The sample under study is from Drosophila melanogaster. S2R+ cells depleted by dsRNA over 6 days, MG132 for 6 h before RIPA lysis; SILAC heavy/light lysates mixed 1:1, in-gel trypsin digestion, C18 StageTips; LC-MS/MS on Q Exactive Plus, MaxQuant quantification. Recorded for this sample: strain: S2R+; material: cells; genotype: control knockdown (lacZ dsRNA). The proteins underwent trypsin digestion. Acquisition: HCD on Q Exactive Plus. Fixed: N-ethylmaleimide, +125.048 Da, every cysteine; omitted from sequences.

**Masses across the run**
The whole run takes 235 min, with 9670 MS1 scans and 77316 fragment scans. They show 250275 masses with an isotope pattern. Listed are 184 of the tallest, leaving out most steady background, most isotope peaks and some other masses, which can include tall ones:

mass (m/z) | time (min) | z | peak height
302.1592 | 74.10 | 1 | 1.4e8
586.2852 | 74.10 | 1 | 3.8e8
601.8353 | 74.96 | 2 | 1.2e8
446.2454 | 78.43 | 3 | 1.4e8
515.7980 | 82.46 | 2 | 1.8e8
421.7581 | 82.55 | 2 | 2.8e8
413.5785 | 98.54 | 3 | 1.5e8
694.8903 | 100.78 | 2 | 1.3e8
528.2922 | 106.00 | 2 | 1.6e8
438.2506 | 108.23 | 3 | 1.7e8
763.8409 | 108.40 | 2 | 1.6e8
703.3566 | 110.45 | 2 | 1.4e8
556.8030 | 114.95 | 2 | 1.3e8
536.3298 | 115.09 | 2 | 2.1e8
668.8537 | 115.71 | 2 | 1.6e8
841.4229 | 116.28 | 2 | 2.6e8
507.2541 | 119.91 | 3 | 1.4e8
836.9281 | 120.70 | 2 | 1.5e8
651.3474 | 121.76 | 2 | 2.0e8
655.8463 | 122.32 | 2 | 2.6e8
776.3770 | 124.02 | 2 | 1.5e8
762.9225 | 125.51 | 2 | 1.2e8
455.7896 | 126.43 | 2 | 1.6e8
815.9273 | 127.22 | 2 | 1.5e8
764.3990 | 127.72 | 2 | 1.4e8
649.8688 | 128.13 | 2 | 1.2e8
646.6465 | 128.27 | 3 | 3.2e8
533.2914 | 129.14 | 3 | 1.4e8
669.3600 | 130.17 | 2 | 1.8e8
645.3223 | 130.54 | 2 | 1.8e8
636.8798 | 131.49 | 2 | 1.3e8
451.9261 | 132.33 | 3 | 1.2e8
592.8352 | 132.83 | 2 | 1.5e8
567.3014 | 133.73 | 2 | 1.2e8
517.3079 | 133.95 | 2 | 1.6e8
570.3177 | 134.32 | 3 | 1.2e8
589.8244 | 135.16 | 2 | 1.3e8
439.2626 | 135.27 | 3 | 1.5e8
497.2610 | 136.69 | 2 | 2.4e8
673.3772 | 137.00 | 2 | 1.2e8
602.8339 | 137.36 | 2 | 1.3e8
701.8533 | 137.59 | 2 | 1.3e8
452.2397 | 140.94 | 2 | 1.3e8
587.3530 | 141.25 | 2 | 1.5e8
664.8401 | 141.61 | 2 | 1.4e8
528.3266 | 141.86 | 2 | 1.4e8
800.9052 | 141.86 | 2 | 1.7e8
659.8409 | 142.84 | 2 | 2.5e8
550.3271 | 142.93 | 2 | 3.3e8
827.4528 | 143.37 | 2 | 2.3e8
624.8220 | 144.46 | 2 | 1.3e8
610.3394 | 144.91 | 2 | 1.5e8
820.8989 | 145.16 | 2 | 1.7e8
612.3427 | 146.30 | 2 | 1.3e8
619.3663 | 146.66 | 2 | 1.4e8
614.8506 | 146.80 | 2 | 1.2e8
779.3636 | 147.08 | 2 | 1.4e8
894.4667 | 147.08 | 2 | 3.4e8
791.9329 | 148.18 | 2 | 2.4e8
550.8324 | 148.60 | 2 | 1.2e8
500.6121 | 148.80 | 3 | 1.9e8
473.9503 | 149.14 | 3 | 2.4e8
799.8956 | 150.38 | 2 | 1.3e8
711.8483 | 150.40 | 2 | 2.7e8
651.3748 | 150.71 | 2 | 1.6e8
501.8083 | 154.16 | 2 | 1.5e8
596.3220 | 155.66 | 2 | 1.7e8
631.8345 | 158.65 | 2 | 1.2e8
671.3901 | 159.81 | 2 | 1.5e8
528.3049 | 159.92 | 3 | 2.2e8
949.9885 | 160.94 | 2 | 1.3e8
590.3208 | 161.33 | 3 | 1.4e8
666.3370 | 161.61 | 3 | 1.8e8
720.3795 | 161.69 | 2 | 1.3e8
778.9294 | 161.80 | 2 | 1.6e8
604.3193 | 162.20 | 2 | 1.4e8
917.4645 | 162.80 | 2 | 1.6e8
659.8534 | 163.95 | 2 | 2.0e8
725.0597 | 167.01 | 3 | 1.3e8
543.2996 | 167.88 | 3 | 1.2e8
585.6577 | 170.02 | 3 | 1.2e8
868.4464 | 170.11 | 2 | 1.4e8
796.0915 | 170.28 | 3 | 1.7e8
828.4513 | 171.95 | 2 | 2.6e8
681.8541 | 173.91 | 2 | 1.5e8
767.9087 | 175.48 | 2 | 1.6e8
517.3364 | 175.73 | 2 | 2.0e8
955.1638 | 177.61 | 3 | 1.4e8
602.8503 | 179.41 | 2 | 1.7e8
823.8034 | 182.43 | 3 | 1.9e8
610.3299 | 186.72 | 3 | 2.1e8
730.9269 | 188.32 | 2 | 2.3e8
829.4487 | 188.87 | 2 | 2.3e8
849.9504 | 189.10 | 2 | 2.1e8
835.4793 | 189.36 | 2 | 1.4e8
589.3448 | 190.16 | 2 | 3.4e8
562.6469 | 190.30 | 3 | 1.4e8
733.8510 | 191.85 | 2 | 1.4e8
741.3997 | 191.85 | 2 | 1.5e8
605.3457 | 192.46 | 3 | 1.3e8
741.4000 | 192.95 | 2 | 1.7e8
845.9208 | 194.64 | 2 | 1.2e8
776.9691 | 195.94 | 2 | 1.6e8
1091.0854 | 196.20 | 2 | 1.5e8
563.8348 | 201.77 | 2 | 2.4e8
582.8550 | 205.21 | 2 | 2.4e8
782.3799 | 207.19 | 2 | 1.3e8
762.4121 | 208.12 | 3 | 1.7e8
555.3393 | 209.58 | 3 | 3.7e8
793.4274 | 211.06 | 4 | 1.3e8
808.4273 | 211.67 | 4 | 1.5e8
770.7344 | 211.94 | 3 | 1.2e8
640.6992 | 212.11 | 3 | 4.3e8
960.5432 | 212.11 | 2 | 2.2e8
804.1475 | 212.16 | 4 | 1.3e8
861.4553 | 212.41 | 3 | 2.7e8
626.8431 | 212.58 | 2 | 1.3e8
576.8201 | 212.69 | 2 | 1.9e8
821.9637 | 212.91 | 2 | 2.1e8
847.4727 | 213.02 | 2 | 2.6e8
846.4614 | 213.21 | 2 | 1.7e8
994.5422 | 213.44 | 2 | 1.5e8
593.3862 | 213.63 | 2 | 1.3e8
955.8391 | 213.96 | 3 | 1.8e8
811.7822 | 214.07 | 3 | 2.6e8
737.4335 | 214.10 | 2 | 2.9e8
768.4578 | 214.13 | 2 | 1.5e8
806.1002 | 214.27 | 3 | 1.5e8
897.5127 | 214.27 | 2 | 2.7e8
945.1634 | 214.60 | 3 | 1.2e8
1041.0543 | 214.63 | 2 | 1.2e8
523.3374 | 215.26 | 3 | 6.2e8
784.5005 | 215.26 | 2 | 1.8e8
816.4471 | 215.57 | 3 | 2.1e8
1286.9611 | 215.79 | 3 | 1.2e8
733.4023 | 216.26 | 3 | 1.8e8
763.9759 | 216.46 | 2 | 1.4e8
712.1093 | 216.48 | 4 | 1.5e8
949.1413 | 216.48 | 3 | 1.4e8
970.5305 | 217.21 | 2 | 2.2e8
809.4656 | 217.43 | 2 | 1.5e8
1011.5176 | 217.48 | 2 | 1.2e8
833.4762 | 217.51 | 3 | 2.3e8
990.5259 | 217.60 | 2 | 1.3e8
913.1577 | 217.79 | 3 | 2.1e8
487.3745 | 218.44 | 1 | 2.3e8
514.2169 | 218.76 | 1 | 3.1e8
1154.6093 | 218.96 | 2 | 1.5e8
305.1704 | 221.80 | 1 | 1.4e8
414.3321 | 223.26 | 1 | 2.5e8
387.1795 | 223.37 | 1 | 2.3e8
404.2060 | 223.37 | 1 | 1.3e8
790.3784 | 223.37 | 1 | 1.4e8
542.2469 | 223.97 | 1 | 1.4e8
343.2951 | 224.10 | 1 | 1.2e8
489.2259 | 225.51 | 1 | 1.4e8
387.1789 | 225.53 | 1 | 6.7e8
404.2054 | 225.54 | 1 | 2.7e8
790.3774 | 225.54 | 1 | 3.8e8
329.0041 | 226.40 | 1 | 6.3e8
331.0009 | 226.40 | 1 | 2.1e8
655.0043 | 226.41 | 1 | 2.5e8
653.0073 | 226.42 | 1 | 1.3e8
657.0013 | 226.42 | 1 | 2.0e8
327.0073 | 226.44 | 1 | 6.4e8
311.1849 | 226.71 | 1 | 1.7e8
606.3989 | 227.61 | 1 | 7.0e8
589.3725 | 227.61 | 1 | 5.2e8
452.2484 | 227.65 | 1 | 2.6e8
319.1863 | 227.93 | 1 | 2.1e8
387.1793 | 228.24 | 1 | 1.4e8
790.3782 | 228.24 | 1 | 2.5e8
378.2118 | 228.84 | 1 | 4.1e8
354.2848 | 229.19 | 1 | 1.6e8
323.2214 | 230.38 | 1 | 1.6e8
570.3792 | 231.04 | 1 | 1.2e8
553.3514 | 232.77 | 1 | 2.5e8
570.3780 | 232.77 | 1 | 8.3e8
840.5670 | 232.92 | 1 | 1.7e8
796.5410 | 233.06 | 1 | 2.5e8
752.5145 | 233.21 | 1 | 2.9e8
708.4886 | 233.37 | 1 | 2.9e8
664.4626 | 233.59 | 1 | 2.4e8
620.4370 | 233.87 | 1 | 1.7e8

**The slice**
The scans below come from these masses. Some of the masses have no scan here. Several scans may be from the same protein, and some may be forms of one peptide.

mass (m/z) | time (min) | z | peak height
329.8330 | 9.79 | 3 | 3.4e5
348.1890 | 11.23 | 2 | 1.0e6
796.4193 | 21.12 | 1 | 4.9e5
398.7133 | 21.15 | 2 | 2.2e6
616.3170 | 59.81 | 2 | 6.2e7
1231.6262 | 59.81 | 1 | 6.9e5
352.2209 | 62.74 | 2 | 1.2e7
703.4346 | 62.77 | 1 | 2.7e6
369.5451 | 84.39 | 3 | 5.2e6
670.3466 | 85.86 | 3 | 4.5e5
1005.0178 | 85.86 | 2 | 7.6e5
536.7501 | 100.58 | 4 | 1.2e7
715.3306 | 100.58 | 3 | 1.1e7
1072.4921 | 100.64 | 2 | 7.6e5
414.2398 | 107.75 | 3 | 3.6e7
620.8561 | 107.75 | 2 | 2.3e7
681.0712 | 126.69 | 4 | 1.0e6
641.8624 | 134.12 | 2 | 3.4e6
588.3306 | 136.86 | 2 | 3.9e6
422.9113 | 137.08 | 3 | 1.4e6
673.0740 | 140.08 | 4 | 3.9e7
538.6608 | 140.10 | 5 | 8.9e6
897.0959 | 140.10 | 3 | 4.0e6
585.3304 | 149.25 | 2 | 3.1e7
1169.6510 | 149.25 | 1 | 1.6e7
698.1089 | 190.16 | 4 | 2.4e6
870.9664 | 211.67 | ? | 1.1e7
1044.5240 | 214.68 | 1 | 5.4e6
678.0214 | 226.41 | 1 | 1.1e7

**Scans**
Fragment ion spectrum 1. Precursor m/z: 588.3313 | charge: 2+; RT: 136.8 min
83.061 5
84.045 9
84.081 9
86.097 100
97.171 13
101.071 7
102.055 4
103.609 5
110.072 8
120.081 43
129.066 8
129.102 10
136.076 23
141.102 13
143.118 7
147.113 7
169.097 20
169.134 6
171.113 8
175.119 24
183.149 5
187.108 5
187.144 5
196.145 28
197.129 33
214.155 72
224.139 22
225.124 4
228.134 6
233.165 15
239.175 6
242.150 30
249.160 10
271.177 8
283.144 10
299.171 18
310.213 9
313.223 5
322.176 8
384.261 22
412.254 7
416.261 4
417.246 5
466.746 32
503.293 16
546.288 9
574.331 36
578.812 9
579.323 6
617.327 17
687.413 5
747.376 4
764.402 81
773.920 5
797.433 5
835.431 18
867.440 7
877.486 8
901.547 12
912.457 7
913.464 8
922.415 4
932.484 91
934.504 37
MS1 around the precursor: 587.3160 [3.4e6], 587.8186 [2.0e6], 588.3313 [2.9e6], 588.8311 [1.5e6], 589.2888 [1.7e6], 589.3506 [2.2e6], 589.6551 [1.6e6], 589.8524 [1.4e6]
Ion assignments: no assignments
Top candidate: no reliable match
Some peaks fit a peptide that may have been co-isolated: QLPAFAEIER [z=2] - 175.119 -> y1, 242.150 -> b2, 417.246 -> y3, 546.288 -> y4, 617.327 -> y5, 835.431 -> y7, 932.484 -> y8

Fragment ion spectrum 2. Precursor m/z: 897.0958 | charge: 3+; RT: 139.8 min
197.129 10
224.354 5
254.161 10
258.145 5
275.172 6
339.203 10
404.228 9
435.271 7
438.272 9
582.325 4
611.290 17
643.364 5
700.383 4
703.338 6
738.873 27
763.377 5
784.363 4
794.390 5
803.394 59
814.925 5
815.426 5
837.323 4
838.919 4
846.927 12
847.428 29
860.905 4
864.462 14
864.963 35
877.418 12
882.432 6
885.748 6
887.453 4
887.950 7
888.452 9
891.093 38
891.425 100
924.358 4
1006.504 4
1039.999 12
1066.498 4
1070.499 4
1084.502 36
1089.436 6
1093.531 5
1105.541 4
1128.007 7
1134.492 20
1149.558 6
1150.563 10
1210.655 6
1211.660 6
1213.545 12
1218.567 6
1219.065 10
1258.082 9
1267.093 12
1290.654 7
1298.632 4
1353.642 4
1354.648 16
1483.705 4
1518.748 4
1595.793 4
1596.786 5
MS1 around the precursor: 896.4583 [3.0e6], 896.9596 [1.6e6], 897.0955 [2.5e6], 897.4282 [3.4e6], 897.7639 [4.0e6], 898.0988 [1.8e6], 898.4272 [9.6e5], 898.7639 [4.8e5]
Ion assignments: 435.271 -> y3 +FLR, 404.228 -> y6(2+) +SRE, 738.873 -> y11(2+), 803.394 -> y12(2+) +E, 860.905 -> y13(2+) +D, 1039.999 -> y16(2+) +ETK, 1218.567 -> y21(2+), 1267.093 -> y22(2+) +P, 254.161 -> b2 +RP, 611.290 -> b7, 1084.502 -> b11, 1213.545 -> b12 +E, 784.363 -> b15(2+) +PWA, 1128.007 -> b20(2+), 1258.082 -> b22(2+) +FL, 1105.541 -> y8-17, 794.390 -> y12-18(2+), 1066.498 -> b11-18, 891.093 -> prec-18(3+), 891.425 -> prec-17(3+), 1219.065 -> y21(2+) isotope
Top candidate: RPGAGGDETKDEPWAWESREFLR
P(correct): 90%
Protein: Staphylococcal nuclease domain-containing protein 1 (Tudor-SN, Q9W0S7)

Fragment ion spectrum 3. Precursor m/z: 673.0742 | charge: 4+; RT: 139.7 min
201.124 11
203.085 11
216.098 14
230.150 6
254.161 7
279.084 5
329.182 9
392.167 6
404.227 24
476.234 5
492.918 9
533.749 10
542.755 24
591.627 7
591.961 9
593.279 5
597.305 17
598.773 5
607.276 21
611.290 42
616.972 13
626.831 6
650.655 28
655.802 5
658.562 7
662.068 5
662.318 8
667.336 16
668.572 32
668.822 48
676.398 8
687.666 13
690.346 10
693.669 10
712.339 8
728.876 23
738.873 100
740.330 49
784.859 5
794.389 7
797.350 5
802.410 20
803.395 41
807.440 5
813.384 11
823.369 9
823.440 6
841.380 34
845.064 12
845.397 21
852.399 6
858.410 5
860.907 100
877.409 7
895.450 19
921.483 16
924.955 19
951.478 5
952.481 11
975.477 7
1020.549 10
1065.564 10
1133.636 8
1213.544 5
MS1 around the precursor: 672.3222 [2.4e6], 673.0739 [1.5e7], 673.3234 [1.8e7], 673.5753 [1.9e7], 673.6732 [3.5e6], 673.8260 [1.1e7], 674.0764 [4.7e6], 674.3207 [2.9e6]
Same neutral mass as scan 2, in a different charge state and at about the same time. Shared peaks include that scan's b2, b7, b12, y6(2+), y11(2+), y12(2+) and y13(2+).
Ion assignments: 807.440 -> y6, 404.227 -> y6(2+), 597.305 -> y9(2+) +AWE, 690.346 -> y10(2+) +W, 738.873 -> y11(2+) +P, 492.918 -> y11(3+), 803.395 -> y12(2+) +E, 860.907 -> y13(2+) +D, 924.955 -> y14(2+) +K, 616.972 -> y14(3+), 975.477 -> y15(2+) +T, 650.655 -> y15(3+), 693.669 -> y16(3+) +E, 845.064 -> y22(3+), 254.161 -> b2 +RP, 611.290 -> b7, 740.330 -> b8 +E, 841.380 -> b9 +T, 542.755 -> b11(2+) +KD, 1213.544 -> b12 +E, 607.276 -> b12(2+), 655.802 -> b13(2+) +P, 794.389 -> y12-18(2+), 852.399 -> y13-17(2+), 593.279 -> b7-18, 823.369 -> b9-18, 476.234 -> b10-18(2+), 533.749 -> b11-18(2+), 712.339 -> a8, 813.384 -> a9, 668.572 -> prec-18(4+), 668.822 -> prec-17(4+), 230.150 -> TK internal, 845.397 -> y22(3+) isotope
Top candidate: RPGAGGDETKDEPWAWESREFLR
P(correct): 99%
Protein: Staphylococcal nuclease domain-containing protein 1 (Tudor-SN, Q9W0S7)

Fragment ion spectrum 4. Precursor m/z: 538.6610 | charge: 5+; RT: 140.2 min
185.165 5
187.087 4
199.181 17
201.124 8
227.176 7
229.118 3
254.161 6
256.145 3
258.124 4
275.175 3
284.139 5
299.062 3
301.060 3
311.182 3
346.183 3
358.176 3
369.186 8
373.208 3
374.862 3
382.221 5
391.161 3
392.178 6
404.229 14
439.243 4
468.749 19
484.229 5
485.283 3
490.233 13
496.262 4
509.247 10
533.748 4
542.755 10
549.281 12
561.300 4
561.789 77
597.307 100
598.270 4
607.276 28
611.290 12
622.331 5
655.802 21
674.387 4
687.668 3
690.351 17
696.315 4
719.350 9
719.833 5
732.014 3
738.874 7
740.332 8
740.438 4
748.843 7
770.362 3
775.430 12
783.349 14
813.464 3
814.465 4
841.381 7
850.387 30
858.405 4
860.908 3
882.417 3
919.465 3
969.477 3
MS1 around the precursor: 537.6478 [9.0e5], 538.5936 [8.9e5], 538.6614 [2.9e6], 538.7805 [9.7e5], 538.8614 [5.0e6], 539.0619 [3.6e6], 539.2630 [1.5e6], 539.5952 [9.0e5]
The same neutral mass as scan 3, at another charge. Recurring here: that scan's b11(2+), b12(2+), b13(2+), y6(2+), y9(2+), y10(2+), y11(2+) and y13(2+).
Ion assignments: 404.229 -> y6(2+), 468.749 -> y7(2+) +E, 561.789 -> y8(2+) +W, 374.862 -> y8(3+), 597.307 -> y9(2+) +A, 690.351 -> y10(2+) +W, 738.874 -> y11(2+) +P, 860.908 -> y13(2+) +DE, 732.014 -> y17(3+), 254.161 -> b2 +RP, 311.182 -> b3 +G, 382.221 -> b4 +A, 439.243 -> b5 +G, 496.262 -> b6 +G, 611.290 -> b7 +D, 740.332 -> b8 +E, 841.381 -> b9 +T, 969.477 -> b10 +K, 542.755 -> b11(2+) +D, 607.276 -> b12(2+) +E, 655.802 -> b13(2+) +P, 748.843 -> b14(2+) +W, 919.465 -> y7-17, 533.748 -> b11-18(2+), 598.270 -> b12-18(2+), 256.145 -> PW-28 internal, 258.124 -> WA internal, 284.139 -> PW internal
Top candidate: RPGAGGDETKDEPWAWESREFLR
P(correct): 99%
Protein: Staphylococcal nuclease domain-containing protein 1 (Tudor-SN, Q9W0S7)

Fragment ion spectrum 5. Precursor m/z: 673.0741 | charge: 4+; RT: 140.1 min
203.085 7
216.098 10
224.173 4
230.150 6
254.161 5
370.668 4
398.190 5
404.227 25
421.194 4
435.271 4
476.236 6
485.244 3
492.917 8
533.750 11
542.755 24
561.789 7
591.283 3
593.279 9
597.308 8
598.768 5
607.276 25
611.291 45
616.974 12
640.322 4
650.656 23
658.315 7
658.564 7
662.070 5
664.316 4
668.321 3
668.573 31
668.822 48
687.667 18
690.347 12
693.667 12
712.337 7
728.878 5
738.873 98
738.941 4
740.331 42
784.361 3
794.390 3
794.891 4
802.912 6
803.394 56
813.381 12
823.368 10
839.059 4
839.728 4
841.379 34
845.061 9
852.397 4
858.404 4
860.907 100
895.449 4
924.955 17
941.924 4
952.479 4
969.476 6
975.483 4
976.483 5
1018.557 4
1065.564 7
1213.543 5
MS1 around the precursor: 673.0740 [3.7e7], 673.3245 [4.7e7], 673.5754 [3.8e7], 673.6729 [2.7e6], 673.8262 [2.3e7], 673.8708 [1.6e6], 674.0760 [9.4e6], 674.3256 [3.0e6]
Same precursor as scan 3 and at about the same time. The peaks in common include scan 3's y12(2+), y13(2+), y14(2+), y14(3+), y15(2+), y15(3+), y16(3+) and y22(3+).
Ion assignments: 435.271 -> y3 +FLR, 404.227 -> y6(2+) +SRE, 561.789 -> y8(2+) +WE, 597.308 -> y9(2+) +A, 690.347 -> y10(2+) +W, 738.873 -> y11(2+) +P, 492.917 -> y11(3+), 803.394 -> y12(2+) +E, 860.907 -> y13(2+) +D, 924.955 -> y14(2+) +K, 616.974 -> y14(3+), 975.483 -> y15(2+) +T, 650.656 -> y15(3+), 693.667 -> y16(3+) +E, 845.061 -> y22(3+), 254.161 -> b2 +RP, 611.291 -> b7, 740.331 -> b8 +E, 370.668 -> b8(2+), 841.379 -> b9 +T, 421.194 -> b9(2+), 969.476 -> b10 +K, 485.244 -> b10(2+), 542.755 -> b11(2+) +D, 1213.543 -> b12 +E, 607.276 -> b12(2+), 784.361 -> b15(2+) +PWA, 941.924 -> b17(2+) +WE, 839.059 -> b22(3+), 794.390 -> y12-18(2+), 852.397 -> y13-17(2+), 593.279 -> b7-18, 823.368 -> b9-18, 476.236 -> b10-18(2+), 533.750 -> b11-18(2+), 598.768 -> b12-17(2+), 712.337 -> a8, 813.381 -> a9, 668.573 -> prec-18(4+), 668.822 -> prec-17(4+), 230.150 -> TK internal, 794.891 -> y12-18(2+) isotope
Top candidate: RPGAGGDETKDEPWAWESREFLR
P(correct): 99%
Protein: Staphylococcal nuclease domain-containing protein 1 (Tudor-SN, Q9W0S7)

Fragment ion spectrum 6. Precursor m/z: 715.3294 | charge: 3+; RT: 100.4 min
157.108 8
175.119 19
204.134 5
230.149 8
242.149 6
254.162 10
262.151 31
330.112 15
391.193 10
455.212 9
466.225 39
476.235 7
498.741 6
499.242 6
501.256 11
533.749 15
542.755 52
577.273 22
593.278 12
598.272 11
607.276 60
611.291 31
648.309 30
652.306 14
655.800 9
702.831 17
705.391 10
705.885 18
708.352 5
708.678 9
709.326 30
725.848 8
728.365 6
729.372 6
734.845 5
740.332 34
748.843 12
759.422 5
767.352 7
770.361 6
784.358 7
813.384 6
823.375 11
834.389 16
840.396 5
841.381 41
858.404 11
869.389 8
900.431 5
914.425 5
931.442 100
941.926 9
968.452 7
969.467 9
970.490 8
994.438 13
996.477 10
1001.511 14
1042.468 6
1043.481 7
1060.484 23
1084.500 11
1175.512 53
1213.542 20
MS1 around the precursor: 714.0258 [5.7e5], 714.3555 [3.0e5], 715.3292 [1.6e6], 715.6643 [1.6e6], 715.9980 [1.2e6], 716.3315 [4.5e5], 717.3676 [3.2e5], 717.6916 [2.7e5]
Against scan 2, the neutral mass is about 545.30 Da lighter. Shared peaks include scan 2's b2, b7, b11, b12 and b15(2+). Shifted by that mass, divided by the ion's charge: that scan's y11(2+) to 466.225 (y7(2+) here), y16(2+) to 767.352 (y12(2+) here), y22(2+) to 994.438 (y18(2+) here).
Ion assignments: 175.119 -> y1 +R, 262.151 -> y2 +S, 391.193 -> y3 +E, 577.273 -> y4 +W, 648.309 -> y5 +A, 834.389 -> y6 +W, 931.442 -> y7 +P, 466.225 -> y7(2+), 1060.484 -> y8 +E, 1175.512 -> y9 +D, 652.306 -> y10(2+) +K, 702.831 -> y11(2+) +T, 767.352 -> y12(2+) +E, 994.438 -> y18(2+), 254.162 -> b2 +RP, 611.291 -> b7, 740.332 -> b8 +E, 841.381 -> b9 +T, 969.467 -> b10 +K, 1084.500 -> b11 +D, 542.755 -> b11(2+), 1213.542 -> b12 +E, 607.276 -> b12(2+), 655.800 -> b13(2+) +P, 748.843 -> b14(2+) +W, 784.358 -> b15(2+) +A, 941.926 -> b17(2+) +WE, 157.108 -> y1-18, 1042.468 -> y8-18, 593.278 -> b7-18, 823.375 -> b9-18, 476.235 -> b10-18(2+), 533.749 -> b11-18(2+), 598.272 -> b12-18(2+), 813.384 -> a9, 709.326 -> prec-18(3+), 230.149 -> TK internal
Top candidate: RPGAGGDETKDEPWAWESR
P(correct): 99%
Protein: Staphylococcal nuclease domain-containing protein 1 (Tudor-SN, Q9W0S7)

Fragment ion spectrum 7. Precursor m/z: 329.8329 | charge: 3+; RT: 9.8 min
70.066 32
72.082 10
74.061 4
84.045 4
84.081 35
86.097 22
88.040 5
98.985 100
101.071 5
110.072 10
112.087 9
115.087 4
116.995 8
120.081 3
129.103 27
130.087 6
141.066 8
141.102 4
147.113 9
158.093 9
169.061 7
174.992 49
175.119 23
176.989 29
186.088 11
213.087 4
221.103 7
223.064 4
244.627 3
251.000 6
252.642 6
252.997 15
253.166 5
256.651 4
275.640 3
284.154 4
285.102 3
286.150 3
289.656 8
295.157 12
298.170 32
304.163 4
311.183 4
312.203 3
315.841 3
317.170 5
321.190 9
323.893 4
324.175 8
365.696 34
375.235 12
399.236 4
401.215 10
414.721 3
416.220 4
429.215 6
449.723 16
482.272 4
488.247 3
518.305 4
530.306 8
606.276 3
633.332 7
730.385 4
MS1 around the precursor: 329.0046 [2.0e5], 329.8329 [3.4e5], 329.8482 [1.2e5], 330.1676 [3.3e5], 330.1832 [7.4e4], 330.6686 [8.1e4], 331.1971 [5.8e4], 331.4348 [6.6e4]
Ion assignments: no assignments
Top candidate: not identified

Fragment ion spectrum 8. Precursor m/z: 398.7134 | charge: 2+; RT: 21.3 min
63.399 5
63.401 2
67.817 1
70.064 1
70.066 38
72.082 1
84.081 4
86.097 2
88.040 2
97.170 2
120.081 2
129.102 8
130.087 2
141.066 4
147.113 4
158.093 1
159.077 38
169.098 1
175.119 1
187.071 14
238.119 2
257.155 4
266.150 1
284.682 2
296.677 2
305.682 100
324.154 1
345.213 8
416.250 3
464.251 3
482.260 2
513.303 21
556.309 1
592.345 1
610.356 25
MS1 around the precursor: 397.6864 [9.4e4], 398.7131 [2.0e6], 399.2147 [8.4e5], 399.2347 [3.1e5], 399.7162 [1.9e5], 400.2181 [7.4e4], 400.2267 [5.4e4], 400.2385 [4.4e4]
Ion assignments: 147.113 -> y1 +K, 345.213 -> y3 +PT, 416.250 -> y4 +A, 513.303 -> y5 +P, 257.155 -> y5(2+), 610.356 -> y6 +P, 305.682 -> y6(2+), 187.071 -> b2 +DA, 129.102 -> y1-18, 130.087 -> y1-17, 592.345 -> y6-18, 296.677 -> y6-18(2+), 88.040 -> a1, 159.077 -> a2, 169.098 -> AP internal, 266.150 -> APP internal, 464.251 -> PPAPT internal, 70.066 -> Imm-P, 84.081 -> Imm-K-17
Top candidate: DAPPAPTK
P(correct): 99%
Protein: Staphylococcal nuclease domain-containing protein 1 (Tudor-SN, Q9W0S7)

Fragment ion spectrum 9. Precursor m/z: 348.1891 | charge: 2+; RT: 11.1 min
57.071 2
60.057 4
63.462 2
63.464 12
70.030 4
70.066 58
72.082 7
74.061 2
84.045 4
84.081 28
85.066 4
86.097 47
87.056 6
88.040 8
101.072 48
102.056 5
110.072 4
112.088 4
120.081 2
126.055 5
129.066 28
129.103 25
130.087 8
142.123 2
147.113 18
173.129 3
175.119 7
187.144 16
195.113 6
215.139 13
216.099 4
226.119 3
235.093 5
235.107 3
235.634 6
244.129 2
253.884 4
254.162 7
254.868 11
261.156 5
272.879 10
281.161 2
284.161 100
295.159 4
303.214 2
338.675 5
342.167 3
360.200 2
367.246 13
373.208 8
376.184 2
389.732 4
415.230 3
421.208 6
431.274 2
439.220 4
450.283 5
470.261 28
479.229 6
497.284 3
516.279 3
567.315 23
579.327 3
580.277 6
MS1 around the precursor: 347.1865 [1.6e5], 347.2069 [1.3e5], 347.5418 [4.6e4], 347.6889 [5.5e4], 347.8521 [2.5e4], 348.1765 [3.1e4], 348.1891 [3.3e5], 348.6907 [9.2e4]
Ion assignments: 147.113 -> y1 +K, 373.208 -> y3 +PE, 470.261 -> y4 +P, 235.634 -> y4(2+), 567.315 -> y5 +P, 284.161 -> y5(2+), 129.066 -> b2 +GA, 226.119 -> b3 +P, 129.103 -> y1-18, 130.087 -> y1-17, 101.072 -> a2, 195.113 -> PP internal, 421.208 -> PPPE internal, 70.066 -> Imm-P, 84.045 -> Imm-E-18, 84.081 -> Imm-K-17, 102.056 -> Imm-E
Top candidate: GAPPPEK
P(correct): 85%
Protein: Staphylococcal nuclease domain-containing protein 1 (Tudor-SN, Q9W0S7)

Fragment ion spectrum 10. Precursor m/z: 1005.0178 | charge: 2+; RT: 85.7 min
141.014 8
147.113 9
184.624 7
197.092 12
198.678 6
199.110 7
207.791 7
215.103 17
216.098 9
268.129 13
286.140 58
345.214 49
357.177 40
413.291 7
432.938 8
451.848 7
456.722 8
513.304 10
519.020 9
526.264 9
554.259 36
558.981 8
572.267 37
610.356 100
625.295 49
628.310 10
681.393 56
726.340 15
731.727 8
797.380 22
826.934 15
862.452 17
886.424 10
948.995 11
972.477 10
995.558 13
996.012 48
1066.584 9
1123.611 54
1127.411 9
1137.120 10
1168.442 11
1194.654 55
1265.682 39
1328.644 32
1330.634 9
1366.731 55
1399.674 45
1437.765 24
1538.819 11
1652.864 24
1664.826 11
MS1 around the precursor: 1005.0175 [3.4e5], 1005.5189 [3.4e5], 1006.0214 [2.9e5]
Compared with scan 8, the neutral mass is about 1212.61 Da heavier. Shared peaks include scan 8's y1, y3, y5 and y6. Moved by the same mass: scan 8's b2 to 1399.674 (b16 here).
Ion assignments: 147.113 -> y1 +K, 345.214 -> y3 +PT, 513.304 -> y5 +PA, 610.356 -> y6 +P, 681.393 -> y7 +A, 995.558 -> y10 +AKD, 1066.584 -> y11 +A, 1123.611 -> y12 +G, 1194.654 -> y13 +A, 1265.682 -> y14 +A, 1366.731 -> y15 +T, 1437.765 -> y16 +A, 1538.819 -> y17 +T, 1652.864 -> y18 +N, 826.934 -> y18(2+), 862.452 -> y19(2+) +A, 215.103 -> b2 +(ac)-AT, 286.140 -> b3 +A, 357.177 -> b4 +A, 572.267 -> b6 +NT, 886.424 -> b10, 1328.644 -> b15, 1399.674 -> b16 +A, 1664.826 -> b19 +PPA, 197.092 -> b2-18, 268.129 -> b3-18, 554.259 -> b6-18, 625.295 -> b7-18, 726.340 -> b8-18, 797.380 -> b9-18, 996.012 -> prec-18(2+), 199.110 -> PT internal, 216.098 -> NT internal
Top candidate: (ac)-ATAANTATAAGAAKDAPPAPTK
P(correct): 99%
Protein: Staphylococcal nuclease domain-containing protein 1 (Tudor-SN, Q9W0S7)

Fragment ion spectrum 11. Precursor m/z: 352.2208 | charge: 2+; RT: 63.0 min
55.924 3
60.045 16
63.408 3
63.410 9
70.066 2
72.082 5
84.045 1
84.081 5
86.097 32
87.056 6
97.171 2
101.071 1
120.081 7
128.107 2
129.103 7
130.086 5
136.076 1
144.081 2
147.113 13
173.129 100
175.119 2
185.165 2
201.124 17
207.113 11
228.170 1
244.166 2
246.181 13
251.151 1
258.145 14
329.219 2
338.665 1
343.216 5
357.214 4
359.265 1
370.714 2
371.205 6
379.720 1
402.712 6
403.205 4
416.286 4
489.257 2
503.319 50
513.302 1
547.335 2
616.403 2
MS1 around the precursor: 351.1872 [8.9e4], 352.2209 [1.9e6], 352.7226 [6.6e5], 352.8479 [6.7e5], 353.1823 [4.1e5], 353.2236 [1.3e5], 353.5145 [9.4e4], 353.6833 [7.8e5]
Ion assignments: 147.113 -> y1 +K, 246.181 -> y2 +V, 359.265 -> y3 +I, 416.286 -> y4 +G, 503.319 -> y5 +S, 616.403 -> y6 +L, 201.124 -> b2 +SL, 129.103 -> y1-18, 130.086 -> y1-17, 228.170 -> y2-18, 60.045 -> a1, 173.129 -> a2, 343.216 -> prec-18(2+), 258.145 -> LSG internal, 357.214 -> SGIV internal, 72.082 -> Imm-V, 84.081 -> Imm-K-17, 86.097 -> Imm-L/I
Top candidate: SLSGIVK
P(correct): 99%
Protein: Staphylococcal nuclease domain-containing protein 1 (Tudor-SN, Q9W0S7)

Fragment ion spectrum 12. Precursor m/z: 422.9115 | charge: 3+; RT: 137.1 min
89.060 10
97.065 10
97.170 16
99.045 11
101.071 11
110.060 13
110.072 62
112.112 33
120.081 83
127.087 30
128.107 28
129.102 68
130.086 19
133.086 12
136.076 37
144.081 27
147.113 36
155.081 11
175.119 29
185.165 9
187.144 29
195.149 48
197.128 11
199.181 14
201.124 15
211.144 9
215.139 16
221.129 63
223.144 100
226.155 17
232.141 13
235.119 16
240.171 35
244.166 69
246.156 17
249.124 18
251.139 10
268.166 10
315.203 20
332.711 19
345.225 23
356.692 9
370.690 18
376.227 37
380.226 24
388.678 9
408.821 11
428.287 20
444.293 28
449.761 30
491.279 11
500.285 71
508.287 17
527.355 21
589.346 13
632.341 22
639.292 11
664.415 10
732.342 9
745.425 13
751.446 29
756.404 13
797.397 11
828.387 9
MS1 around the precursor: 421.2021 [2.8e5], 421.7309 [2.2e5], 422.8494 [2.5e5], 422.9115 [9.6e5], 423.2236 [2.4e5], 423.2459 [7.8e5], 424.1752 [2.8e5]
Ion assignments: 147.113 -> y1 +K, 244.166 -> y2 +P, 315.203 -> y3 +A, 428.287 -> y4 +L, 527.355 -> y5 +V, 664.415 -> y6 +H, 332.711 -> y6(2+), 751.446 -> y7 +S, 376.227 -> y7(2+), 449.761 -> y8(2+) +F, 500.285 -> y9(2+) +T, 155.081 -> b1 +(+26)-Q, 268.166 -> b2 +I, 370.690 -> b6(2+), 129.102 -> y1-18, 130.086 -> y1-17, 226.155 -> y2-18, 491.279 -> y9-18(2+), 251.139 -> b2-17, 127.087 -> a1, 240.171 -> a2, 187.144 -> IT-28 internal, 197.128 -> IT-18 internal, 215.139 -> IT internal, 221.129 -> TF-28 internal, 249.124 -> TF internal, 101.071 -> Imm-Q, 110.072 -> Imm-H, 120.081 -> Imm-F
Top candidate: (+26)-QITFSHVLAPK
P(correct): 85%
Protein: Staphylococcal nuclease domain-containing protein 1 (Tudor-SN, Q9W0S7)

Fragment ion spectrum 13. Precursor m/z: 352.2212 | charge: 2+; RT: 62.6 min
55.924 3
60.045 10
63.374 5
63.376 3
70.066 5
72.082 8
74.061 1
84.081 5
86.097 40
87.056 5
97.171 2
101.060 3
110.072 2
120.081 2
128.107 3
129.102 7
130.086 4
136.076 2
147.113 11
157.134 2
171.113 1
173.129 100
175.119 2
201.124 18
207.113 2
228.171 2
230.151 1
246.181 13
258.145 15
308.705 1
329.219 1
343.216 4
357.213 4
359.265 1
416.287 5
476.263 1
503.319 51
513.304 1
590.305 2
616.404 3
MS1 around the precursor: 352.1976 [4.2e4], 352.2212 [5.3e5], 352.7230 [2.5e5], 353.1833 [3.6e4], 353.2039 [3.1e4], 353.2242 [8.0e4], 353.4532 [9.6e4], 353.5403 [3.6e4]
Same precursor as scan 11 and at about the same time. Recurring here: that scan's b2, y1, y2, y3, y4, y5 and y6.
Ion assignments: 147.113 -> y1 +K, 246.181 -> y2 +V, 359.265 -> y3 +I, 416.287 -> y4 +G, 503.319 -> y5 +S, 616.404 -> y6 +L, 308.705 -> y6(2+), 201.124 -> b2 +SL, 129.102 -> y1-18, 130.086 -> y1-17, 228.171 -> y2-18, 60.045 -> a1, 173.129 -> a2, 343.216 -> prec-18(2+), 171.113 -> GI internal, 258.145 -> LSG internal, 357.213 -> SGIV internal, 72.082 -> Imm-V, 84.081 -> Imm-K-17, 86.097 -> Imm-L/I
Top candidate: SLSGIVK
P(correct): 99%
Protein: Staphylococcal nuclease domain-containing protein 1 (Tudor-SN, Q9W0S7)

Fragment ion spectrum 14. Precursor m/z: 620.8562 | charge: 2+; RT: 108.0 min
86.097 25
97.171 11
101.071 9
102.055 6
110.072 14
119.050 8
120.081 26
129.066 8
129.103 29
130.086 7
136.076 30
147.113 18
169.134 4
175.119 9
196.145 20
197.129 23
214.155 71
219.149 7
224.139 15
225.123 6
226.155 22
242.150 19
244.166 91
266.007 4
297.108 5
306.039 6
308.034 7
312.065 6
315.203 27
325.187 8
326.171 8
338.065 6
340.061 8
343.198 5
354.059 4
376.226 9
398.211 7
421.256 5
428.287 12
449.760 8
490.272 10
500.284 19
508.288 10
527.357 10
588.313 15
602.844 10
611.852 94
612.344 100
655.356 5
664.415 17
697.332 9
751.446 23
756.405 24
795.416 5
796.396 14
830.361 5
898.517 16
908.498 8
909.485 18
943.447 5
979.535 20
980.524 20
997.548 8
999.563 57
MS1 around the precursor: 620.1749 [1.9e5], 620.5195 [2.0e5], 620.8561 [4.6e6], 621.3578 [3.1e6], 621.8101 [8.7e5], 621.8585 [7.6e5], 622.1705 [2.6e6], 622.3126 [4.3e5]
Relative to scan 12, the neutral mass is about 26.01 Da lighter. Recurring here: that scan's y3, y4, y5, y6, y7, y7(2+), y8(2+) and y9(2+). Moved by the same mass: scan 12's b2 to 242.150.
Ion assignments: 147.113 -> y1 +K, 244.166 -> y2 +P, 315.203 -> y3 +A, 428.287 -> y4 +L, 527.357 -> y5 +V, 664.415 -> y6 +H, 751.446 -> y7 +S, 376.226 -> y7(2+), 898.517 -> y8 +F, 449.760 -> y8(2+), 999.563 -> y9 +T, 500.284 -> y9(2+), 242.150 -> b2 +QI, 343.198 -> b3 +T, 997.548 -> b9, 129.103 -> y1-18, 130.086 -> y1-17, 226.155 -> y2-18, 224.139 -> b2-18, 225.123 -> b2-17, 325.187 -> b3-18, 326.171 -> b3-17, 697.332 -> b6-17, 795.416 -> b7-18, 796.396 -> b7-17, 398.211 -> b7-18(2+), 908.498 -> b8-18, 909.485 -> b8-17, 979.535 -> b9-18, 980.524 -> b9-17, 101.071 -> a1, 214.155 -> a2, 611.852 -> prec-18(2+), 612.344 -> prec-17(2+), 421.256 -> HVLA internal, 86.097 -> Imm-L/I, 110.072 -> Imm-H, 120.081 -> Imm-F
Top candidate: QITFSHVLAPK
P(correct): 99%
Protein: Staphylococcal nuclease domain-containing protein 1 (Tudor-SN, Q9W0S7)

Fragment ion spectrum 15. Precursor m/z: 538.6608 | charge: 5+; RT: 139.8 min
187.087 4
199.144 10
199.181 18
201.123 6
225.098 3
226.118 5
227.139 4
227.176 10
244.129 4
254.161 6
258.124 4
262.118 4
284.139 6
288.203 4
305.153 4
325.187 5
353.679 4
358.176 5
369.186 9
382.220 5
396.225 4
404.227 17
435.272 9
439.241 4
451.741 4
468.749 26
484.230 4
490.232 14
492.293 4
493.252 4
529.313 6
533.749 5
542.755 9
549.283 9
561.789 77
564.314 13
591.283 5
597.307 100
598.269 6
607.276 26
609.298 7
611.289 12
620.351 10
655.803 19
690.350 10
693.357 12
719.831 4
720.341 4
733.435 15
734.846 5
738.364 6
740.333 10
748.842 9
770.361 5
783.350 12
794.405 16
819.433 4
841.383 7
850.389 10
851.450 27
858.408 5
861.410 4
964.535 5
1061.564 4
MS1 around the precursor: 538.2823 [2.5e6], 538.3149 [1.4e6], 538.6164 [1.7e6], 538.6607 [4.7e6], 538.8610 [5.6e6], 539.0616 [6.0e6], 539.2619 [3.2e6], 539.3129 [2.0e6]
The same neutral mass as scan 3, at another charge and at about the same time. Recurring here: scan 3's b8, b9, b11(2+), b12(2+), b13(2+), y6(2+), y9(2+) and y10(2+).
Ion assignments: 288.203 -> y2 +LR, 435.272 -> y3 +F, 564.314 -> y4 +E, 404.227 -> y6(2+) +SR, 468.749 -> y7(2+) +E, 561.789 -> y8(2+) +W, 597.307 -> y9(2+) +A, 690.350 -> y10(2+) +W, 254.161 -> b2 +RP, 382.220 -> b4 +GA, 439.241 -> b5 +G, 611.289 -> b7 +GD, 740.333 -> b8 +E, 841.383 -> b9 +T, 542.755 -> b11(2+) +KD, 607.276 -> b12(2+) +E, 655.803 -> b13(2+) +P, 748.842 -> b14(2+) +W, 533.749 -> b11-18(2+), 598.269 -> b12-18(2+), 226.118 -> PGA internal, 244.129 -> KD internal, 258.124 -> WA internal, 284.139 -> PW internal
Top candidate: RPGAGGDETKDEPWAWESREFLR
P(correct): 99%
Protein: Staphylococcal nuclease domain-containing protein 1 (Tudor-SN, Q9W0S7)

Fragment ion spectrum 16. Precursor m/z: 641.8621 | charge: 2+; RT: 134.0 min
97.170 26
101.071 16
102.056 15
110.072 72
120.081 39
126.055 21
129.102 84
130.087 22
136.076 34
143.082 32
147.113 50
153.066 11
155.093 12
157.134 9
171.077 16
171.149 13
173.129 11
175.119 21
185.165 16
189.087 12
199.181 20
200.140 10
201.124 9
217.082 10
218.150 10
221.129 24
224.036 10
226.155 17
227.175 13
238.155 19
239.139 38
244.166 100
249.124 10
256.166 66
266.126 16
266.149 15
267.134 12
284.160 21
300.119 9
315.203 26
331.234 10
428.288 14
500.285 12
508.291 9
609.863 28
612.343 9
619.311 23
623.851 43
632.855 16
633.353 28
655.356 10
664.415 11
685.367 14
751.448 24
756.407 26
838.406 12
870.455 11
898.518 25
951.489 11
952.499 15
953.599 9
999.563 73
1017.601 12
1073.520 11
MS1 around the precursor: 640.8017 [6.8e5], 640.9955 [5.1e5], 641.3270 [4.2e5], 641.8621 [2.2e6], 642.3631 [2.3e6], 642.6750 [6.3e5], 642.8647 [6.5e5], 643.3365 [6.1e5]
Against scan 14, the neutral mass is about 42.01 Da heavier. Recurring here: that scan's y2, y3, y4, y6, y7, y8, y9 and y9(2+). Moved by the same mass: that scan's b2 to 284.160.
Ion assignments: 147.113 -> y1 +K, 244.166 -> y2 +P, 315.203 -> y3 +A, 428.288 -> y4 +L, 664.415 -> y6 +HV, 751.448 -> y7 +S, 898.518 -> y8 +F, 999.563 -> y9 +T, 500.285 -> y9(2+), 171.077 -> b1 +(ac)-Q, 284.160 -> b2 +I, 619.311 -> b5 +TFS, 129.102 -> y1-18, 130.087 -> y1-17, 226.155 -> y2-18, 266.149 -> b2-18, 267.134 -> b2-17, 838.406 -> b7-17, 951.489 -> b8-17, 143.082 -> a1, 256.166 -> a2, 632.855 -> prec-18(2+), 633.353 -> prec-17(2+), 221.129 -> TF-28 internal, 249.124 -> TF internal, 101.071 -> Imm-Q, 110.072 -> Imm-H, 120.081 -> Imm-F
Top candidate: (ac)-QITFSHVLAPK
P(correct): 65%
Protein: Staphylococcal nuclease domain-containing protein 1 (Tudor-SN, Q9W0S7), if the peptide is right

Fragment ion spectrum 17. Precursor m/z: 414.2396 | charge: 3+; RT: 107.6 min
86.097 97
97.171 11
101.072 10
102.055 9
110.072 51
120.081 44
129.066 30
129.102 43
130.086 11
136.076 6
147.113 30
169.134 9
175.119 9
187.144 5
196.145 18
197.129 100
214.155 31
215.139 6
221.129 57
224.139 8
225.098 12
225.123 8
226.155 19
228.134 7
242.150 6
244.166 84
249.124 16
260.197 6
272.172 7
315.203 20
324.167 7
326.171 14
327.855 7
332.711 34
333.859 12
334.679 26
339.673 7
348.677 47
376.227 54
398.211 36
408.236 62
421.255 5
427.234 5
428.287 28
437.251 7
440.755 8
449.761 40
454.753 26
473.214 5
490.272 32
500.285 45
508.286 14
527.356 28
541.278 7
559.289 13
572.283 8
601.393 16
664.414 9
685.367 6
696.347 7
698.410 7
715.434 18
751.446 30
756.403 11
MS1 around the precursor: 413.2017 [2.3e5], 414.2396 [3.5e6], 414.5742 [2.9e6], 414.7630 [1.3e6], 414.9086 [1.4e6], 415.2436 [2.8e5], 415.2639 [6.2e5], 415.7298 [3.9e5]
Same neutral mass as scan 14, in a different charge state and at about the same time. Recurring here: scan 14's y3, y4, y5, y6, y7, y7(2+), y8(2+) and y9(2+).
Ion assignments: 147.113 -> y1 +K, 244.166 -> y2 +P, 315.203 -> y3 +A, 428.287 -> y4 +L, 527.356 -> y5 +V, 664.414 -> y6 +H, 332.711 -> y6(2+), 751.446 -> y7 +S, 376.227 -> y7(2+), 449.761 -> y8(2+) +F, 500.285 -> y9(2+) +T, 333.859 -> y9(3+), 242.150 -> b2 +QI, 129.102 -> y1-18, 130.086 -> y1-17, 226.155 -> y2-18, 440.755 -> y8-18(2+), 224.139 -> b2-18, 225.123 -> b2-17, 326.171 -> b3-17, 559.289 -> b5-18, 696.347 -> b6-18, 348.677 -> b6-18(2+), 398.211 -> b7-18(2+), 454.753 -> b8-18(2+), 101.072 -> a1, 214.155 -> a2, 408.236 -> prec-18(3+), 187.144 -> IT-28 internal, 197.129 -> IT-18 internal, 215.139 -> IT internal, 221.129 -> TF-28 internal, 225.098 -> SH internal, 249.124 -> TF internal, 324.167 -> SHV internal, 421.255 -> HVLA internal, 437.251 -> SHVL internal, 473.214 -> TFSH internal, 86.097 -> Imm-L/I, 110.072 -> Imm-H, 120.081 -> Imm-F
Top candidate: QITFSHVLAPK
P(correct): 99%
Protein: Staphylococcal nuclease domain-containing protein 1 (Tudor-SN, Q9W0S7)

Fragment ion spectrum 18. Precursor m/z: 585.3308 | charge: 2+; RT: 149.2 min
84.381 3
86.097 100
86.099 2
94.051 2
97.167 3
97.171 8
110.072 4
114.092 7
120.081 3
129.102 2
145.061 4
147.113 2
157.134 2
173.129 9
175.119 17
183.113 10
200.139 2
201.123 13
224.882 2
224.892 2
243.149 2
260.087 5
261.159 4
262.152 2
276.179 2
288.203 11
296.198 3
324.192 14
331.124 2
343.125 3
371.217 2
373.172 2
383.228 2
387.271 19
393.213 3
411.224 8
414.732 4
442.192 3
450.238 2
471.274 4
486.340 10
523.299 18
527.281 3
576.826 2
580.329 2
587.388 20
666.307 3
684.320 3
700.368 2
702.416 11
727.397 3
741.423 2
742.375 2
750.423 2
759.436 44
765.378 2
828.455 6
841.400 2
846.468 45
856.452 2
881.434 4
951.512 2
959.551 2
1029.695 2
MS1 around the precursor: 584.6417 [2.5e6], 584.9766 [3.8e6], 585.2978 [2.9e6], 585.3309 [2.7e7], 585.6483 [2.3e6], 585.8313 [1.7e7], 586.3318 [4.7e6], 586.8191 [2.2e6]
Ion assignments: 175.119 -> y1 +R, 288.203 -> y2 +I, 387.271 -> y3 +V, 486.340 -> y4 +V, 587.388 -> y5 +T, 702.416 -> y6 +D, 759.436 -> y7 +G, 846.468 -> y8 +S, 959.551 -> y9 +L, 324.192 -> b3 +(pyro)-QVL, 411.224 -> b4 +S, 684.320 -> b7 +GDT, 741.423 -> y7-18, 371.217 -> y7-18(2+), 828.455 -> y8-18, 414.732 -> y8-18(2+), 471.274 -> y9-18(2+), 393.213 -> b4-18, 450.238 -> b5-18, 666.307 -> b7-18, 765.378 -> b8-18, 183.113 -> a2, 296.198 -> a3, 383.228 -> a4, 145.061 -> SG internal, 173.129 -> LS-28 internal, 201.123 -> LS internal, 260.087 -> SGD internal, 373.172 -> LSGD internal, 86.097 -> Imm-L/I
Top candidate: (pyro)-QVLSGDTVVIR
P(correct): 99%
Protein: Staphylococcal nuclease domain-containing protein 1 (Tudor-SN, Q9W0S7)
Another precursor seems to contribute: SQDAQLVIM(ox)NLPGPPR [z=3] - 331.124 -> b3, 523.299 -> y5, 742.375 -> b7, 750.423 -> y7

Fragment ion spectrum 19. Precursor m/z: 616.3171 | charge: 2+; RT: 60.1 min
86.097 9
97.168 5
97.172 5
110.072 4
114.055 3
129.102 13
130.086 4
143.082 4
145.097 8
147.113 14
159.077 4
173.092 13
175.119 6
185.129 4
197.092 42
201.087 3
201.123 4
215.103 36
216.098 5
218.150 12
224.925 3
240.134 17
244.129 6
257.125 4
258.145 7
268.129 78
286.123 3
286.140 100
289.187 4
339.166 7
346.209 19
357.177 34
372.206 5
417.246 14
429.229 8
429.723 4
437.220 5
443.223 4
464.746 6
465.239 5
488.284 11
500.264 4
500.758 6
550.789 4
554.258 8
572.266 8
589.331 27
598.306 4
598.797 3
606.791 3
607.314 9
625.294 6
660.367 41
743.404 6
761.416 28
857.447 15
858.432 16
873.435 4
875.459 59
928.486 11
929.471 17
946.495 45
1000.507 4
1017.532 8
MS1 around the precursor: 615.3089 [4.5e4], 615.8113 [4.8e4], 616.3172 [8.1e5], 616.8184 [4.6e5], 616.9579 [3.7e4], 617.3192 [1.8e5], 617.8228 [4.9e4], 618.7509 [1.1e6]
Relative to scan 10, the neutral mass is about 777.40 Da lighter. Recurring here: scan 10's b2, b3, b4, b6 and y1. Shifted by that mass: that scan's y10 to 218.150 (y2 here), y11 to 289.187 (y3 here), y12 to 346.209 (y4 here), y13 to 417.246 (y5 here), y14 to 488.284 (y6 here).
Ion assignments: 147.113 -> y1 +K, 218.150 -> y2 +A, 289.187 -> y3 +A, 346.209 -> y4 +G, 417.246 -> y5 +A, 488.284 -> y6 +A, 589.331 -> y7 +T, 660.367 -> y8 +A, 761.416 -> y9 +T, 875.459 -> y10 +N, 946.495 -> y11 +A, 1017.532 -> y12 +A, 114.055 -> b1 +(ac)-A, 215.103 -> b2 +T, 286.140 -> b3 +A, 357.177 -> b4 +A, 572.266 -> b6 +NT, 129.102 -> y1-18, 130.086 -> y1-17, 201.123 -> y2-17, 743.404 -> y9-18, 372.206 -> y9-18(2+), 857.447 -> y10-18, 858.432 -> y10-17, 429.229 -> y10-18(2+), 429.723 -> y10-17(2+), 928.486 -> y11-18, 929.471 -> y11-17, 464.746 -> y11-18(2+), 465.239 -> y11-17(2+), 1000.507 -> y12-17, 500.264 -> y12-18(2+), 500.758 -> y12-17(2+), 550.789 -> y13-18(2+), 197.092 -> b2-18, 268.129 -> b3-18, 339.166 -> b4-18, 554.258 -> b6-18, 625.294 -> b7-18, 258.145 -> a3, 607.314 -> prec-18(2+), 143.082 -> AA internal, 145.097 -> TA-28 internal, 173.092 -> TA internal, 216.098 -> NT internal, 244.129 -> TAA internal, 257.125 -> AAN internal
Top candidate: (ac)-ATAANTATAAGAAK
P(correct): 99%
Protein: Staphylococcal nuclease domain-containing protein 1 (Tudor-SN, Q9W0S7)

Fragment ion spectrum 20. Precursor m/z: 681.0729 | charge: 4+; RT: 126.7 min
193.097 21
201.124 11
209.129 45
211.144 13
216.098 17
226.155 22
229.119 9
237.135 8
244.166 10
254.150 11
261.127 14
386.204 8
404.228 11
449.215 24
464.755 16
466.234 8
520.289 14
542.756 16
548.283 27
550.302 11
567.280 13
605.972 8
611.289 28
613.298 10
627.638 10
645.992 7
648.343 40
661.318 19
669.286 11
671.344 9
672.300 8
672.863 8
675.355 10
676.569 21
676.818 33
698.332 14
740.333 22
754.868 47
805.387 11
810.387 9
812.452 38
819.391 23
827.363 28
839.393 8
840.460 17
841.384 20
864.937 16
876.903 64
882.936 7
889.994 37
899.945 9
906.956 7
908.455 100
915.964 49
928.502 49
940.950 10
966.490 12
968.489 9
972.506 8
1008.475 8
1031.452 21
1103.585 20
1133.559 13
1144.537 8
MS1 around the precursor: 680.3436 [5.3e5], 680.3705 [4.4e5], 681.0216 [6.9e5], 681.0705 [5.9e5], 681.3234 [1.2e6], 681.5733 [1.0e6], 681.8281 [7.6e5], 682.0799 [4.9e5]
Ion assignments: 404.228 -> y6(2+), 613.298 -> y9(2+) +AW(diox)E, 754.868 -> y11(2+) +PW, 819.391 -> y12(2+) +E, 876.903 -> y13(2+) +D, 940.950 -> y14(2+) +K, 627.638 -> y14(3+), 661.318 -> y15(3+) +T, 611.289 -> b7, 740.333 -> b8 +E, 841.384 -> b9 +T, 542.756 -> b11(2+) +KD, 810.387 -> y12-18(2+), 237.135 -> b2-17, 676.569 -> prec-18(4+), 676.818 -> prec-17(4+)
Top candidate: RPGAGGDETKDEPWAW(diox)ESREFLR
P(correct): 30%
Also possible: RPGAGGDETKDEPW(diox)AWESREFLR (5%)
Protein: Staphylococcal nuclease domain-containing protein 1 (Tudor-SN, Q9W0S7), if the peptide is right

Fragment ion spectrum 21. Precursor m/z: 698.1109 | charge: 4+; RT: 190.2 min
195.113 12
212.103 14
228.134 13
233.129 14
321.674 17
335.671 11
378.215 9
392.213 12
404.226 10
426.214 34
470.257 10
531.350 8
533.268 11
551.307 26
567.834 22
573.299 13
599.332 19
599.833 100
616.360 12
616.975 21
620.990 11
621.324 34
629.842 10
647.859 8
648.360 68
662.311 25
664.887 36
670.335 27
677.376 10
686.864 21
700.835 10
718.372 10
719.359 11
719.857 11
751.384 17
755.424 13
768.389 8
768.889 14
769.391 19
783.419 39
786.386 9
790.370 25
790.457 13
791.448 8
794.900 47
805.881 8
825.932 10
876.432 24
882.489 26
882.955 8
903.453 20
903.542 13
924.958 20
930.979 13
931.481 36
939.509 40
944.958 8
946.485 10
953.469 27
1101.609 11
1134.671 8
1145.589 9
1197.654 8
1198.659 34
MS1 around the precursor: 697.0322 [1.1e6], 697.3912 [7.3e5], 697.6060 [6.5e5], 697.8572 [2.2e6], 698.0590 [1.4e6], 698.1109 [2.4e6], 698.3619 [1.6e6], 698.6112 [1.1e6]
Ion assignments: no assignments
Top candidate: no confident match

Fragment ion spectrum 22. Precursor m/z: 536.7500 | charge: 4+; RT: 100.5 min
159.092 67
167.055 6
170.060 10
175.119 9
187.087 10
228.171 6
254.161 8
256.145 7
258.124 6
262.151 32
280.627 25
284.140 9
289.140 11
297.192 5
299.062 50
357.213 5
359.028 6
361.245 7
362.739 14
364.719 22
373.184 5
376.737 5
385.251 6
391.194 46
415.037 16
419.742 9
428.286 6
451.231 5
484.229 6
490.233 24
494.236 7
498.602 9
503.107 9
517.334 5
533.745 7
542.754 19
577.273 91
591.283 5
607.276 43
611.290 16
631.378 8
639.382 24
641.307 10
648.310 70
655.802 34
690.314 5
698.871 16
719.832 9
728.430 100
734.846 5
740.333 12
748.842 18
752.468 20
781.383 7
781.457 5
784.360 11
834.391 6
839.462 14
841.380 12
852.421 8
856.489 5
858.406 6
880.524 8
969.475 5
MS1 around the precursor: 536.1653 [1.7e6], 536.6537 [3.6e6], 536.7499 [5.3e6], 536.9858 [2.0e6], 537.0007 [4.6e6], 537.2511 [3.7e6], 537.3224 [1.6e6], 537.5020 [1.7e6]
The same neutral mass as scan 6, at another charge and at about the same time. Recurring here: scan 6's b14(2+), b15(2+), y1, y2, y3, y4, y5 and y6.
Ion assignments: 175.119 -> y1 +R, 262.151 -> y2 +S, 391.194 -> y3 +E, 577.273 -> y4 +W, 289.140 -> y4(2+), 648.310 -> y5 +A, 834.391 -> y6 +W, 254.161 -> b2 +RP, 611.290 -> b7, 740.333 -> b8 +E, 841.380 -> b9 +T, 969.475 -> b10 +K, 542.754 -> b11(2+) +D, 607.276 -> b12(2+) +E, 655.802 -> b13(2+) +P, 748.842 -> b14(2+) +W, 784.360 -> b15(2+) +A, 373.184 -> y3-18, 280.627 -> y4-17(2+), 533.745 -> b11-18(2+), 256.145 -> PW-28 internal, 258.124 -> WA internal, 284.140 -> PW internal, 159.092 -> Imm-W
Top candidate: RPGAGGDETKDEPWAWESR
P(correct): 99%
Protein: Staphylococcal nuclease domain-containing protein 1 (Tudor-SN, Q9W0S7)

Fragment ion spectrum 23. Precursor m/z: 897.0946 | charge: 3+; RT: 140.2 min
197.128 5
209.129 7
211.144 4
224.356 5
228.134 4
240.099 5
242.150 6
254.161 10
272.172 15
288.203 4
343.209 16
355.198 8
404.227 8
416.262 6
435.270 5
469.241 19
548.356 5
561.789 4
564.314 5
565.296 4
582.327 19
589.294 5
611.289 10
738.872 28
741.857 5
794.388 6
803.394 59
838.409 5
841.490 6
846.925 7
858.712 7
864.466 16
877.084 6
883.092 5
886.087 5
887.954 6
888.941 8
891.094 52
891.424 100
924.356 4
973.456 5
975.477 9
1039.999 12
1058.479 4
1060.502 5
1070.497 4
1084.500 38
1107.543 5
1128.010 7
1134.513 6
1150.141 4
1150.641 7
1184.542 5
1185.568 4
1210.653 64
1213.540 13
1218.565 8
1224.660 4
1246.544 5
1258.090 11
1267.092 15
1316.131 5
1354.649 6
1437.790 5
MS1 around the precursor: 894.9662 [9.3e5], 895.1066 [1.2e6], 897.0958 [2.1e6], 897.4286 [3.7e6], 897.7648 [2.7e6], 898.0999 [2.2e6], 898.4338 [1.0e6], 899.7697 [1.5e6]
Same precursor as scan 2 and at about the same time. Shared peaks include scan 2's b22(2+), y3, y6(2+), y11(2+), y12(2+), y16(2+), y21(2+) and y22(2+).
Ion assignments: 288.203 -> y2 +LR, 435.270 -> y3 +F, 564.314 -> y4 +E, 404.227 -> y6(2+) +SR, 561.789 -> y8(2+) +WE, 738.872 -> y11(2+) +PWA, 803.394 -> y12(2+) +E, 975.477 -> y15(2+) +TKD, 1039.999 -> y16(2+) +E, 1218.565 -> y21(2+), 1267.092 -> y22(2+) +P, 254.161 -> b2 +RP, 611.289 -> b7, 1084.500 -> b11, 1213.540 -> b12 +E, 1128.010 -> b20(2+), 1258.090 -> b22(2+) +FL, 794.388 -> y12-18(2+), 891.094 -> prec-18(3+), 891.424 -> prec-17(3+)
Top candidate: RPGAGGDETKDEPWAWESREFLR
P(correct): 99%
Protein: Staphylococcal nuclease domain-containing protein 1 (Tudor-SN, Q9W0S7)

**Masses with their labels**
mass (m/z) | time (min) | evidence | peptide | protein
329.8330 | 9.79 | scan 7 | unknown | -
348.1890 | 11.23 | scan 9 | GAPPPEK | Tudor-SN
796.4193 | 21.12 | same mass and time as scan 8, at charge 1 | DAPPAPTK | Tudor-SN
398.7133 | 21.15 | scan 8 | DAPPAPTK | Tudor-SN
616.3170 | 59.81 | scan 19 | (ac)-ATAANTATAAGAAK | Tudor-SN
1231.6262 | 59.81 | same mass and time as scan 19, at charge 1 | (ac)-ATAANTATAAGAAK | Tudor-SN
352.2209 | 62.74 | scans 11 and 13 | SLSGIVK | Tudor-SN
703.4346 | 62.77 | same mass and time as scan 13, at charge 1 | SLSGIVK | Tudor-SN
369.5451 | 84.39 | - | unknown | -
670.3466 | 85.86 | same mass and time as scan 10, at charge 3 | (ac)-ATAANTATAAGAAKDAPPAPTK | Tudor-SN
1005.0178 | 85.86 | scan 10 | (ac)-ATAANTATAAGAAKDAPPAPTK | Tudor-SN
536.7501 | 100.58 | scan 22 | RPGAGGDETKDEPWAWESR | Tudor-SN
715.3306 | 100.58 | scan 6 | RPGAGGDETKDEPWAWESR | Tudor-SN
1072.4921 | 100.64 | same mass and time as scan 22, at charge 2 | RPGAGGDETKDEPWAWESR | Tudor-SN
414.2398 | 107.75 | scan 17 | QITFSHVLAPK | Tudor-SN
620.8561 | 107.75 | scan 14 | QITFSHVLAPK | Tudor-SN
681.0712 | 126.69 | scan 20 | RPGAGGDETKDEPWAW(diox)ESREFLR (only a guess) | Tudor-SN, if the peptide is right
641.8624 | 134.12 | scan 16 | (ac)-QITFSHVLAPK (uncertain) | Tudor-SN, if the peptide is right
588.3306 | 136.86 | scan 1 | unknown | -
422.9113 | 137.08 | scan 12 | (+26)-QITFSHVLAPK | Tudor-SN
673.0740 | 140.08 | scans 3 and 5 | RPGAGGDETKDEPWAWESREFLR | Tudor-SN
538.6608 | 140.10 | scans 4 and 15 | RPGAGGDETKDEPWAWESREFLR | Tudor-SN
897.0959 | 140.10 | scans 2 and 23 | RPGAGGDETKDEPWAWESREFLR | Tudor-SN
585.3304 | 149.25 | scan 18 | (pyro)-QVLSGDTVVIR | Tudor-SN
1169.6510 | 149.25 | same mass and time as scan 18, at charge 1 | (pyro)-QVLSGDTVVIR | Tudor-SN
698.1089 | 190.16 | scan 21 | unknown | -
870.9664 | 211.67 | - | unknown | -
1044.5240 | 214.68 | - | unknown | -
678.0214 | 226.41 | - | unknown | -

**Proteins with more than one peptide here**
- Scans 2, 3, 4, 5, 6, 8, 9, 10, 11, 12, 13, 14, 15, 17, 18, 19, 22 and 23: 9 peptides of Staphylococcal nuclease domain-containing protein 1 (Tudor-SN, Q9W0S7). These scans cover residues 2-41, 45-62 and 66-88 of its 926 residues. Scans 16 and 20 may belong here too.